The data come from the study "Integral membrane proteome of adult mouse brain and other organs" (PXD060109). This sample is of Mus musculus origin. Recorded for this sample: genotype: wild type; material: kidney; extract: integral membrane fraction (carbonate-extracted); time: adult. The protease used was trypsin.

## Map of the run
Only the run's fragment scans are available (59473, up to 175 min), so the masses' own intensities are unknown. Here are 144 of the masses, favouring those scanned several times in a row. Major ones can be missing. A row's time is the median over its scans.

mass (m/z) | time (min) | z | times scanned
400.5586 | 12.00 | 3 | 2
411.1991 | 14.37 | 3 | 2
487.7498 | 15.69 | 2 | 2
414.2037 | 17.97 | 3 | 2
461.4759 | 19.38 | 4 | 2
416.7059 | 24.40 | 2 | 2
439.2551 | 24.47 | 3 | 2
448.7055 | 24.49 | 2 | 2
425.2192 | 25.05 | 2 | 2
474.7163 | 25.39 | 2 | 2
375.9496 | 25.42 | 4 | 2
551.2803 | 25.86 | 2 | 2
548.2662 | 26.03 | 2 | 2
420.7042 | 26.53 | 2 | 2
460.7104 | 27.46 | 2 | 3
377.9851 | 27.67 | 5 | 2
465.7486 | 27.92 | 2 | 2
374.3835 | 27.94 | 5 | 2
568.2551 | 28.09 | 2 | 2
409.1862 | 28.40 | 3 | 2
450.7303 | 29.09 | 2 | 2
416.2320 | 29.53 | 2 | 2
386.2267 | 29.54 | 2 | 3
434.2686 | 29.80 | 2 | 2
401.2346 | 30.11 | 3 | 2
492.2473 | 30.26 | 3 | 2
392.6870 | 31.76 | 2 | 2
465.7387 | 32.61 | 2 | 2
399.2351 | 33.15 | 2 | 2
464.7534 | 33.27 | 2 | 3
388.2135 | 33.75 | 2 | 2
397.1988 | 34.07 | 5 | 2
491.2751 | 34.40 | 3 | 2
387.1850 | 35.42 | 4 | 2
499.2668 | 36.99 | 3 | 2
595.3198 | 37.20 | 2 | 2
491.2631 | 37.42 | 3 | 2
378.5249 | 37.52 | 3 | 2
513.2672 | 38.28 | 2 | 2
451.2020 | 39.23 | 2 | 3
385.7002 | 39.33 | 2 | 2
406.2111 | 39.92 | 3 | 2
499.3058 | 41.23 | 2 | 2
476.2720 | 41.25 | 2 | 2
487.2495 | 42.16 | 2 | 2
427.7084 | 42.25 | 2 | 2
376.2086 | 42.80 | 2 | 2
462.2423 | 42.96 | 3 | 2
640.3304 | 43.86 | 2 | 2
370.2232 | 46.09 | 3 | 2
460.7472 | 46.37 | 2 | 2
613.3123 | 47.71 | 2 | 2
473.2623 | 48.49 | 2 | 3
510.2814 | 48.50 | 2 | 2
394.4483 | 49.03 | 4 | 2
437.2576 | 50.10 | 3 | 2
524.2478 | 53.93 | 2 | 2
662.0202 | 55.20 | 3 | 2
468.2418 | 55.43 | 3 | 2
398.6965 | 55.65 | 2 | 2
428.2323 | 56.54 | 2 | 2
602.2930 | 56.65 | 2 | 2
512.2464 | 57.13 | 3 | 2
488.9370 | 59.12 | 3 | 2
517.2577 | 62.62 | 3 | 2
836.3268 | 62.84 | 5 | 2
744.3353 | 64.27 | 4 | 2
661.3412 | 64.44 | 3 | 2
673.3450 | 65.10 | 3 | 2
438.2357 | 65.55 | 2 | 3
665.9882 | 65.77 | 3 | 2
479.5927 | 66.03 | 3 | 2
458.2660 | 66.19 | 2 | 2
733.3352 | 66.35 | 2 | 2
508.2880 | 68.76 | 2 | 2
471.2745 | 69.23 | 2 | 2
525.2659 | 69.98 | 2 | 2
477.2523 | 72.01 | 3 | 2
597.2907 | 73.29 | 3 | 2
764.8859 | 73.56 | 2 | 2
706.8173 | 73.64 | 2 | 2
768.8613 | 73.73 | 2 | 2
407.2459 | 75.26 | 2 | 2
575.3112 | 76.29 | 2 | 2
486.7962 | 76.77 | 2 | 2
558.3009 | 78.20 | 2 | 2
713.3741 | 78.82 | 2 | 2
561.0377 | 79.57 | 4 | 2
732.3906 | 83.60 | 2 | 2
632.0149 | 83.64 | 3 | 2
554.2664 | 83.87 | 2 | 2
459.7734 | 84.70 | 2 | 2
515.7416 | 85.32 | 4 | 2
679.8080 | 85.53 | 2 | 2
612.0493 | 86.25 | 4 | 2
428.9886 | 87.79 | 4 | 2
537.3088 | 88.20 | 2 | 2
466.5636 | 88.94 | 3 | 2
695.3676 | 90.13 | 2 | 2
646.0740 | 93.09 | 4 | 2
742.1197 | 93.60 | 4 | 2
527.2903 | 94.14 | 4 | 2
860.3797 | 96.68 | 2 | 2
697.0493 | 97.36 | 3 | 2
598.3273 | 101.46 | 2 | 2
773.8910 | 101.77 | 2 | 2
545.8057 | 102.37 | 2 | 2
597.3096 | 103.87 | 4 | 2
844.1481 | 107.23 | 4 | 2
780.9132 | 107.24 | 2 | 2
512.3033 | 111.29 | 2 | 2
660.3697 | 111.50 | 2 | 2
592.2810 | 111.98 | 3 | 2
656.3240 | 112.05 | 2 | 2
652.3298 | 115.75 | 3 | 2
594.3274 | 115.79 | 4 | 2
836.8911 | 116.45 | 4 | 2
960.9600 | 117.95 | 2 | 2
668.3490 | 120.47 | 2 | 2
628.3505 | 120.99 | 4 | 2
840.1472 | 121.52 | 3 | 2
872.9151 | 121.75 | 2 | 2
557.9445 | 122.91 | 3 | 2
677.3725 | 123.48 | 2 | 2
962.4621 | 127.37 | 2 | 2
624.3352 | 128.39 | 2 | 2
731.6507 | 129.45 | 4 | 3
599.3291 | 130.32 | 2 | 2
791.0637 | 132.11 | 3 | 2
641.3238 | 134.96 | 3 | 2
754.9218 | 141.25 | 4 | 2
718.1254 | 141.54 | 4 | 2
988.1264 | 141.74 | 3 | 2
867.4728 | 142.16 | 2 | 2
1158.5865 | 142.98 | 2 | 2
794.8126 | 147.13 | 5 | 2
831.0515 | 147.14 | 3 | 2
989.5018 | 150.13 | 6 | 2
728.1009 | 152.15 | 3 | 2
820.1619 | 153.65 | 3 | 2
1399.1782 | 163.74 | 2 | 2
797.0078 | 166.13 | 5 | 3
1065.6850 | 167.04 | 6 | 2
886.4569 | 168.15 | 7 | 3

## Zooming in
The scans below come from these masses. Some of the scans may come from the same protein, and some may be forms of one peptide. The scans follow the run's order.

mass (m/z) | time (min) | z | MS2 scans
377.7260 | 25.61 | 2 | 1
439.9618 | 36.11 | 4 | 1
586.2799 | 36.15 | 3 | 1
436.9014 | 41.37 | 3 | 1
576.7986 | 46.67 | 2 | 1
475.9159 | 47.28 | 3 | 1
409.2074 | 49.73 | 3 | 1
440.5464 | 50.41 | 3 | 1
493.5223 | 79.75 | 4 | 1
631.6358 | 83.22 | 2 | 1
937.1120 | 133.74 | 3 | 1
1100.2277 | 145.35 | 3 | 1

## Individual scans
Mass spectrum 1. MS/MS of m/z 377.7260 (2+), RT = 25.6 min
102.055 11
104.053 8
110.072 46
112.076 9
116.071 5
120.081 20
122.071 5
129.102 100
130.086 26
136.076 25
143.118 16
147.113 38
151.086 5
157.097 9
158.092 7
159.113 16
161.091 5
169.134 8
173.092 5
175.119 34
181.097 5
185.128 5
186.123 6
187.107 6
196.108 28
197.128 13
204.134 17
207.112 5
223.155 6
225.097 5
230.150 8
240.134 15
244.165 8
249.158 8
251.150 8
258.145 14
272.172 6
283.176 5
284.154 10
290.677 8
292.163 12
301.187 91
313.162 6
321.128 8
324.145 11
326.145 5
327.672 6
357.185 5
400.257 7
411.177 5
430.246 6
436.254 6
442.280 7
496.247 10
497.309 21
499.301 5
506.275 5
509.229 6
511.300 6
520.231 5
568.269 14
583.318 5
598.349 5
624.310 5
Peak identities:
147.113: y_1
204.134: y_2
301.187: y_3
400.257: y_4
497.309: y_5
249.158: y_5 2+
157.097: b_1
258.145: b_2
130.086: y_1-NH3
186.123: y_2-H2O
187.107: y_2-NH3
283.176: y_3-H2O
290.677: y_6-H2O 2+
240.134: b_2-H2O
436.254: b_4-H2O
129.102: a_1
230.150: a_2
169.134: internal PV-CO
197.128: internal PV
ID: [+27.9949]-KTPVPGK
Reliability: 0.85
Protein: Ras-related protein Rap-1b (Rap1b, Q99JI6)

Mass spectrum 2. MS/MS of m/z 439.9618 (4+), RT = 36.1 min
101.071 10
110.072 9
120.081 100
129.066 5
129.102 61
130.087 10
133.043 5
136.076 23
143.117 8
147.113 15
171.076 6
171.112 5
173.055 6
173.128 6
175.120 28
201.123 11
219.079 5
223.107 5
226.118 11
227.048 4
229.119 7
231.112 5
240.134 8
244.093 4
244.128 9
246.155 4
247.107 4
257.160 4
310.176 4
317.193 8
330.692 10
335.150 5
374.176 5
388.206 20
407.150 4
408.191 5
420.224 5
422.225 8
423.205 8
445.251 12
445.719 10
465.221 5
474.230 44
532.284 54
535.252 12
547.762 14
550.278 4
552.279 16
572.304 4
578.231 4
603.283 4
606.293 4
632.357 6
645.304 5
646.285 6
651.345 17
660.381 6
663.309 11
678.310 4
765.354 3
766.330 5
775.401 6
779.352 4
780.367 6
Peak identities:
175.120: y_1
246.155: y_2
317.193: y_3
445.251: y_4
532.284: y_5
660.381: y_6
330.692: y_6 2+
775.401: y_7
388.206: y_7 2+
445.719: y_8 2+
474.230: y_9 2+
547.762: y_10 2+
408.191: y_11 3+
257.160: b_2
420.224: b_3
535.252: b_4
663.309: b_5
465.221: y_9-H2O 2+
603.283: y_11-NH3 2+
240.134: b_2-NH3
120.081: b_2-H2O 2+
645.304: b_5-H2O
646.285: b_5-NH3
173.055: internal GD
244.093: internal DQ
244.128: internal DK
101.071: imm. Q
136.076: imm. Y
ID: KQYDQFGDDKSQAAR
Reliability: 0.99
Protein: DnaJ homolog subfamily B member 12 (Dnajb12, Q9QYI4)

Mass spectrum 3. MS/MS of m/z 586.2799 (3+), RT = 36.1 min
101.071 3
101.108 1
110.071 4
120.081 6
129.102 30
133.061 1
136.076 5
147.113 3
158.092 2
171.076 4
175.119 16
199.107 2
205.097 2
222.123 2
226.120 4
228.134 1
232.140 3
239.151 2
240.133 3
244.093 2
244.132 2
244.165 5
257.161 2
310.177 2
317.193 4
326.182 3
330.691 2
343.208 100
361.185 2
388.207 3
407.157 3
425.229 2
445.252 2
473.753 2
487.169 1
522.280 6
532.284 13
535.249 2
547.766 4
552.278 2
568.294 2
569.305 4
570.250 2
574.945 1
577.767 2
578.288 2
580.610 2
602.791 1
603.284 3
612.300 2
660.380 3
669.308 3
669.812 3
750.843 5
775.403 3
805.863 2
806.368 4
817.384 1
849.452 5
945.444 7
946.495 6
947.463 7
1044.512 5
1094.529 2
The same neutral mass as scan 2, in a different charge state and at about the same time. Shared peaks include scan 2's y_3, y_4, y_5, y_6, y_6 2+, y_7, y_7 2+ and y_10 2+.
Peak identities:
175.119: y_1
317.193: y_3
445.252: y_4
532.284: y_5
660.380: y_6
330.691: y_6 2+
775.403: y_7
388.207: y_7 2+
947.463: y_9
1094.529: y_10
547.766: y_10 2+
669.308: y_12 2+
750.843: y_13 2+
257.161: b_2
535.249: b_4
158.092: y_1-NH3
602.791: y_11-H2O 2+
603.284: y_11-NH3 2+
805.863: y_14-H2O 2+
239.151: b_2-H2O
240.133: b_2-NH3
120.081: b_2-H2O 2+
101.108: a_1
580.610: parent-NH3 3+
407.157: internal QYD
101.071: imm. Q
136.076: imm. Y
669.812: y_12 2+ iso1
806.368: y_14-H2O 2+ iso1
ID: KQYDQFGDDKSQAAR
Reliability: 0.99
Protein: DnaJ homolog subfamily B member 12 (Dnajb12, Q9QYI4)

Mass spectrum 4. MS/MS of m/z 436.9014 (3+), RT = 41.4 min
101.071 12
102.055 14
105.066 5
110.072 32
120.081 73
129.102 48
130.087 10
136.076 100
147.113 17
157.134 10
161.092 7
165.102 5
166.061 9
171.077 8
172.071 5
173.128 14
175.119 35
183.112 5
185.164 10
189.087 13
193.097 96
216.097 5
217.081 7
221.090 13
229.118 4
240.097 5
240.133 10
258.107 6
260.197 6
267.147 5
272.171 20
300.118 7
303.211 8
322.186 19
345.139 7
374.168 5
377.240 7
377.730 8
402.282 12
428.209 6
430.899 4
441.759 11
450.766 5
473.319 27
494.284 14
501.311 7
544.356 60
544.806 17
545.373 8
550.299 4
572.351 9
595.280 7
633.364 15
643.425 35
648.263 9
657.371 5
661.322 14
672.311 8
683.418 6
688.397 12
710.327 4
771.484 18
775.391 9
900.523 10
Peak identities:
175.119: y_1
303.211: y_2
402.282: y_3
473.319: y_4
544.356: y_5
643.425: y_6
771.484: y_7
900.523: y_8
450.766: y_8 2+
494.284: y_9 2+
544.806: y_10 2+
221.090: b_2
377.730: y_7-NH3 2+
441.759: y_8-H2O 2+
648.263: b_6-H2O
193.097: a_2
430.899: parent-H2O 3+
161.092: internal TS-CO
171.077: internal TS-H2O
189.087: internal TS
217.081: internal SE
240.097: internal EQ-H2O
258.107: internal EQ
345.139: internal SEQ
101.071: imm. Q
102.055: imm. E
136.076: imm. Y
ID: GYTSEQVAAVKR
Reliability: 0.99
Protein: DnaJ homolog subfamily B member 12 (Dnajb12, Q9QYI4)

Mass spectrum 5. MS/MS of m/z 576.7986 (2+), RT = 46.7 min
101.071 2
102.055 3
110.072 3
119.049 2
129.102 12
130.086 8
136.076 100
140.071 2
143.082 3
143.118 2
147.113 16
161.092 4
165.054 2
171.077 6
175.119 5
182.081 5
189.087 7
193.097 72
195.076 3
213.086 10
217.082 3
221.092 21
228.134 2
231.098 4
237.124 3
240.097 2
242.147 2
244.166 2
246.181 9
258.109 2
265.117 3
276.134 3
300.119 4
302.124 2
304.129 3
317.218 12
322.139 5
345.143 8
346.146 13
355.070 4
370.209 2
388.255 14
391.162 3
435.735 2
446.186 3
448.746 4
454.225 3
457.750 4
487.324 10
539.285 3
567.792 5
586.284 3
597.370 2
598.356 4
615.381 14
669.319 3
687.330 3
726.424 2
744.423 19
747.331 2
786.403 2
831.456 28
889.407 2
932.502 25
Against scan 4, this peptide measures about 156.10 Da lighter. The peaks in common include that scan's b_2. Moved by the same mass: that scan's y_2 to 147.113 (y_1 here), y_3 to 246.181 (y_2 here), y_4 to 317.218 (y_3 here), y_5 to 388.255 (y_4 here), y_6 to 487.324 (y_5 here).
Peak identities:
147.113: y_1
246.181: y_2
317.218: y_3
388.255: y_4
487.324: y_5
244.166: y_5 2+
615.381: y_6
744.423: y_7
831.456: y_8
932.502: y_9
221.092: b_2
322.139: b_3
129.102: y_1-H2O
130.086: y_1-NH3
598.356: y_6-NH3
457.750: y_9-H2O 2+
539.285: y_10-H2O 2+
304.129: b_3-H2O
391.162: b_4-H2O
747.331: b_7-H2O
889.407: b_9-H2O
193.097: a_2
567.792: parent-H2O 2+
143.082: internal AA
161.092: internal TS-CO
171.077: internal TS-H2O
189.087: internal TS
217.082: internal SE
228.134: internal QV
237.124: internal YT-CO
240.097: internal EQ-H2O
242.147: internal VAA
258.109: internal EQ
265.117: internal YT
370.209: internal QVAA
446.186: internal TSEQ
101.071: imm. Q
102.055: imm. E
136.076: imm. Y
ID: GYTSEQVAAVK
Reliability: 0.99
Protein: DnaJ homolog subfamily B member 12 (Dnajb12, Q9QYI4)

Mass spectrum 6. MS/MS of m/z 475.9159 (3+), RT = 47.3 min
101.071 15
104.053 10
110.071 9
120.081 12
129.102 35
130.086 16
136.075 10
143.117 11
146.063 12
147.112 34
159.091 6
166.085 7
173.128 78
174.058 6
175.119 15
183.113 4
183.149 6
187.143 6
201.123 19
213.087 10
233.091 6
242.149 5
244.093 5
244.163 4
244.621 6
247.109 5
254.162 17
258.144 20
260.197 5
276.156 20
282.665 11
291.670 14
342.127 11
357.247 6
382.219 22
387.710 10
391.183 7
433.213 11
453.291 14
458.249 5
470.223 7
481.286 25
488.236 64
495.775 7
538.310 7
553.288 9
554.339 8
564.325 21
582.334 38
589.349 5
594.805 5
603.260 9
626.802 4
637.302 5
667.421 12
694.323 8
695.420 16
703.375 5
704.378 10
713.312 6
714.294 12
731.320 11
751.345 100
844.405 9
Peak identities:
147.112: y_1
276.156: y_2
391.183: y_3
488.236: y_4
244.621: y_4 2+
603.260: y_5
731.320: y_6
844.405: y_7
254.162: b_2
382.219: b_3
481.286: b_4
582.334: b_5
291.670: b_5 2+
695.420: b_6
129.102: y_1-H2O
130.086: y_1-NH3
258.144: y_2-H2O
470.223: y_4-H2O
713.312: y_6-H2O
714.294: y_6-NH3
626.802: y_11-NH3 2+
564.325: b_5-H2O
282.665: b_5-H2O 2+
453.291: a_4
554.339: a_5
667.421: a_6
173.128: internal VT-CO
183.113: internal VT-H2O
201.123: internal VT
213.087: internal DP
242.149: internal LQ
244.093: internal QD
342.127: internal PDE
101.071: imm. Q
ID: RPQVTLQDPDEK
Reliability: 0.99
Protein: NADH-cytochrome b5 reductase 1 (Cyb5r1, Q9DB73)

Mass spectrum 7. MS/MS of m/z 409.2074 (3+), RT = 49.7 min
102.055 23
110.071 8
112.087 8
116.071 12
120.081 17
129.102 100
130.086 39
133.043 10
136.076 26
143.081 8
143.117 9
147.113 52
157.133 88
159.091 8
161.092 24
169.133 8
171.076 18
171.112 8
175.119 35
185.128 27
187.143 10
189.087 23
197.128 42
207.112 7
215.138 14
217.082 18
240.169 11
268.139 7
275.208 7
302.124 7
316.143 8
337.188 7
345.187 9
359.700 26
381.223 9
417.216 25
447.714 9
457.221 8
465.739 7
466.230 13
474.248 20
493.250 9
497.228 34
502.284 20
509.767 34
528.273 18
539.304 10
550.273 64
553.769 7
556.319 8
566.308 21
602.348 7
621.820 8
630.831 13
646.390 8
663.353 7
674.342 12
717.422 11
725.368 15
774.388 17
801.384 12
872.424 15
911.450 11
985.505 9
Peak identities:
175.119: y_1
539.304: y_4
725.368: y_6
911.450: y_7
447.714: y_7-NH3 2+
110.071: imm. H
112.087: imm. R-NH3
159.091: imm. W
ID: VSQWADNHLR
Reliability: 0.90
Protein: Protein C3orf33 homolog (Q8BN57)

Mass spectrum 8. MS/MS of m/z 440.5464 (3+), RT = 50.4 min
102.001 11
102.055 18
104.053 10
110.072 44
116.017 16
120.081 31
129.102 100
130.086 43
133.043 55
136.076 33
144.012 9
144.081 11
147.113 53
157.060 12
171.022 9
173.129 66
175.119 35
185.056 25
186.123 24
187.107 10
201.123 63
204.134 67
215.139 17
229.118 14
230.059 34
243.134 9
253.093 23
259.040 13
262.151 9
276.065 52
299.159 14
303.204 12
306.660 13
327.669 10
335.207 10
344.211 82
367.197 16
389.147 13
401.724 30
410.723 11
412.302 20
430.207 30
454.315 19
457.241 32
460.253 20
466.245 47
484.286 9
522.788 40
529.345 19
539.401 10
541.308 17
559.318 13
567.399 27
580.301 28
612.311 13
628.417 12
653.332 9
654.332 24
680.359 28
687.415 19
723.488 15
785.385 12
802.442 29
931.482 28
Peak identities:
147.113: y_1
204.134: y_2
303.204: y_3
687.415: y_6
344.211: y_6 2+
802.442: y_7
401.724: y_7 2+
931.482: y_8
466.245: y_8 2+
522.788: y_9 2+
580.301: y_10 2+
276.065: b_2
389.147: b_3
129.102: y_1-H2O
130.086: y_1-NH3
186.123: y_2-H2O
187.107: y_2-NH3
335.207: y_6-H2O 2+
457.241: y_8-H2O 2+
133.043: a_1
484.286: internal ERVV
102.055: imm. E
ID: C[+57.0215]DLEDERVVGK
Reliability: 0.99
Protein: Ras-related protein Rap-1b (Rap1b, Q99JI6) (or a close relative)

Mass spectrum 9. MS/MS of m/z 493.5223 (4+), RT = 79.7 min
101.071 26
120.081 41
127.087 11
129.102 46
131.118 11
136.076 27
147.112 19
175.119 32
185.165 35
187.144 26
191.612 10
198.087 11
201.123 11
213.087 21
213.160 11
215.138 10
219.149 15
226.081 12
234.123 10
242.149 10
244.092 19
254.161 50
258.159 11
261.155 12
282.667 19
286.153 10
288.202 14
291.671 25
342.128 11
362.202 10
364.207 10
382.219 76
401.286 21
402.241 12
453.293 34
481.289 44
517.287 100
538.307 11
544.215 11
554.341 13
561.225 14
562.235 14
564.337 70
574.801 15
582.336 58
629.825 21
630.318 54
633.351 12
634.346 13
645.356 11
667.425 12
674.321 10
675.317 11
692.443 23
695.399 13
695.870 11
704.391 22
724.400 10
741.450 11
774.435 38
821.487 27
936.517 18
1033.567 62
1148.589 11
Compared with scan 6, this peptide measures about 545.33 Da heavier. Shared peaks include that scan's b_2, b_3, b_4, b_5 and b_5 2+. Moved by the same mass, divided by the ion's charge: scan 6's y_1 to 692.443 (y_5 here), y_2 to 821.487 (y_6 here), y_3 to 936.517 (y_7 here), y_4 to 1033.567 (y_8 here), y_4 2+ to 517.287 (y_8 2+ here).
Peak identities:
175.119: y_1
288.202: y_2
401.286: y_3
692.443: y_5
821.487: y_6
936.517: y_7
1033.567: y_8
517.287: y_8 2+
1148.589: y_9
574.801: y_9 2+
254.161: b_2
382.219: b_3
191.612: b_3 2+
481.289: b_4
582.336: b_5
291.671: b_5 2+
402.241: y_6-H2O 2+
629.825: y_10-H2O 2+
630.318: y_10-NH3 2+
364.207: b_3-H2O
282.667: b_5-H2O 2+
453.293: a_4
554.341: a_5
187.144: internal TL-CO
201.123: internal VT
213.087: internal DP
215.138: internal TL
242.149: internal LQ
244.092: internal QD
342.128: internal PDE
101.071: imm. Q
136.076: imm. Y
ID: RPQVTLQDPDEKYLLR
Reliability: 0.99
Protein: NADH-cytochrome b5 reductase 1 (Cyb5r1, Q9DB73)

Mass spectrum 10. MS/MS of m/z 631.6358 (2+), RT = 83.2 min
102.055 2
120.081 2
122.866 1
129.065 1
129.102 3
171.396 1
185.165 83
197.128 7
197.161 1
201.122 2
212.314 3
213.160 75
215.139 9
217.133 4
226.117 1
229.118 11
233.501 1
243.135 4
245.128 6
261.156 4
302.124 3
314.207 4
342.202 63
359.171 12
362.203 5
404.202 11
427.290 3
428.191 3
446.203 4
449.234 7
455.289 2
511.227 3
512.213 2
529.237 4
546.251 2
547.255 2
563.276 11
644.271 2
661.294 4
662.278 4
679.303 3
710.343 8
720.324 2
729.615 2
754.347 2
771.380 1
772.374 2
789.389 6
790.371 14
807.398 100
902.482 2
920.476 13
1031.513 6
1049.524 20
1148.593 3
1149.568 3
Peak identities: no assignments
ID: unknown
Several fragments fit a peptide of similar m/z: IVEIPFNSTNK (2+), giving b_2 213.160, y_2 261.156, b_3 342.202, y_3 362.203, y_4 449.234, b_4 455.289, y_5 563.276, y_6 710.343, y_7 807.398, y_9 1049.524, y_10 1148.593

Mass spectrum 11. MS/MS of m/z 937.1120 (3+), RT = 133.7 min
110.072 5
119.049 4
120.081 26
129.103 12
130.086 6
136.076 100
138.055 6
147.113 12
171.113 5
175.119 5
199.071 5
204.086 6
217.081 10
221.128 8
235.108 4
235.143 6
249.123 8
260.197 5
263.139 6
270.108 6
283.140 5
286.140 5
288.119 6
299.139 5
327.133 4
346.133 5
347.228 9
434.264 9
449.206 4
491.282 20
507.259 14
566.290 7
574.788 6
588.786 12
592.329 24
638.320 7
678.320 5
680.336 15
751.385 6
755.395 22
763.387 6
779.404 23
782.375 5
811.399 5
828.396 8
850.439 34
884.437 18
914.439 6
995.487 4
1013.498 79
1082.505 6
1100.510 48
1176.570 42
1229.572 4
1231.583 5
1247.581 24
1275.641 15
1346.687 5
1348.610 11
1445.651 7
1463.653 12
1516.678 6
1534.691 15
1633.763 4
Peak identities:
147.113: y_1
260.197: y_2
347.228: y_3
434.264: y_4
491.282: y_5
592.329: y_6
755.395: y_7
884.437: y_8
1100.510: y_10
1247.581: y_11
1348.610: y_12
1463.653: y_13
1534.691: y_14
1633.763: y_15
566.290: b_5
680.336: b_6
779.404: b_7
850.439: b_8
1013.498: b_9
507.259: b_9 2+
1176.570: b_10
588.786: b_10 2+
1275.641: b_11
638.320: b_11 2+
1346.687: b_12
129.103: y_1-H2O
130.086: y_1-NH3
1082.505: y_10-H2O
1229.572: y_11-H2O
1445.651: y_13-H2O
1516.678: y_14-H2O
995.487: b_9-H2O
171.113: internal VA
199.071: internal TD-H2O
217.081: internal TD
221.128: internal TF-CO
235.108: internal AY
235.143: internal YV-CO
249.123: internal TF
263.139: internal YV
270.108: internal ADT-H2O
286.140: internal VAD
288.119: internal ADT
299.139: internal YY-CO
327.133: internal YY
449.206: internal YVAD
110.072: imm. H
120.081: imm. F
136.076: imm. Y
ID: VTDHLNVAYYVADTFSEEYTGSSLK
Reliability: 0.99
Protein: DnaJ homolog subfamily B member 12 (Dnajb12, Q9QYI4)

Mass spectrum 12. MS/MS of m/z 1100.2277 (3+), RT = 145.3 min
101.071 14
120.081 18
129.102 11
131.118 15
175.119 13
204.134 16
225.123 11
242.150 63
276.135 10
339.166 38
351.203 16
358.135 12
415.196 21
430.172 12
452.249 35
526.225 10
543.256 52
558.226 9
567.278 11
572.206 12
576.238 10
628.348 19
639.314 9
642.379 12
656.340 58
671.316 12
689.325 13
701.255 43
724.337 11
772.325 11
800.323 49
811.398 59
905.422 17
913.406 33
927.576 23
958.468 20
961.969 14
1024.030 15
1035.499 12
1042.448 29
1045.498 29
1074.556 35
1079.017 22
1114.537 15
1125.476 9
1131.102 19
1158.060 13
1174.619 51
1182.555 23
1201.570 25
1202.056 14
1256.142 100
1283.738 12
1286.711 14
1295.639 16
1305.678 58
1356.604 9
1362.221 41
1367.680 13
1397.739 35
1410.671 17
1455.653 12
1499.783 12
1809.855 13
Peak identities:
175.119: y_1
927.576: y_7
1283.738: y_10
642.379: y_10 2+
1024.030: y_17 2+
1074.556: y_18 2+
1131.102: y_19 2+
1174.619: y_20 2+
1256.142: y_21 2+
1305.678: y_22 2+
1362.221: y_23 2+
1397.739: y_24 2+
1499.783: y_26 2+
358.135: b_4
576.238: b_6
689.325: b_7
558.226: b_6-H2O
671.316: b_7-H2O
276.135: internal GFA
101.071: imm. Q
120.081: imm. F
ID: N[+0.9840]GQGFALVYSITAQSTFNDLQDLREQILR
Reliability: 0.85
Protein: Ras-related protein Rap-1b (Rap1b, Q99JI6) (or a close relative)

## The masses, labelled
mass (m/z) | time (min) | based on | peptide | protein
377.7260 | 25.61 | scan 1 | [+27.9949]-KTPVPGK | Rap1b
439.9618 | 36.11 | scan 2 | KQYDQFGDDKSQAAR | Dnajb12
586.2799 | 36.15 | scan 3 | KQYDQFGDDKSQAAR | Dnajb12
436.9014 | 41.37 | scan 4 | GYTSEQVAAVKR | Dnajb12
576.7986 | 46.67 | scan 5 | GYTSEQVAAVK | Dnajb12
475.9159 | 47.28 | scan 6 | RPQVTLQDPDEK | Cyb5r1
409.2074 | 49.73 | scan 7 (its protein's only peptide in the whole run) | VSQWADNHLR | Protein C3orf33 homolog (Q8BN57) (rests on one peptide)
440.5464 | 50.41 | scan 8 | C[+57.0215]DLEDERVVGK | Rap1b (or a close relative)
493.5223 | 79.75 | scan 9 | RPQVTLQDPDEKYLLR | Cyb5r1
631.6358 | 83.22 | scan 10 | unassigned | -
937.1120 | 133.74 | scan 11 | VTDHLNVAYYVADTFSEEYTGSSLK | Dnajb12
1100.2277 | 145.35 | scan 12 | N[+0.9840]GQGFALVYSITAQSTFNDLQDLREQILR | Rap1b (or a close relative)

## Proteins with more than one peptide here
- Scans 1, 8 and 12: 3 peptides of Ras-related protein Rap-1b (Rap1b, Q99JI6). These scans cover residues 74-102, 118-128 and 168-174 of its 184 residues. 2 of the peptides could also come from a close relative.
- Scans 2, 3, 4, 5 and 11: 4 peptides of DnaJ homolog subfamily B member 12 (Dnajb12, Q9QYI4). These scans cover residues 94-105, 169-183 and 288-312 of its 376 residues.
- Scans 6 and 9: 2 peptides of NADH-cytochrome b5 reductase 1 (Cyb5r1, Q9DB73). These scans cover residues 35-50 of its 305 residues.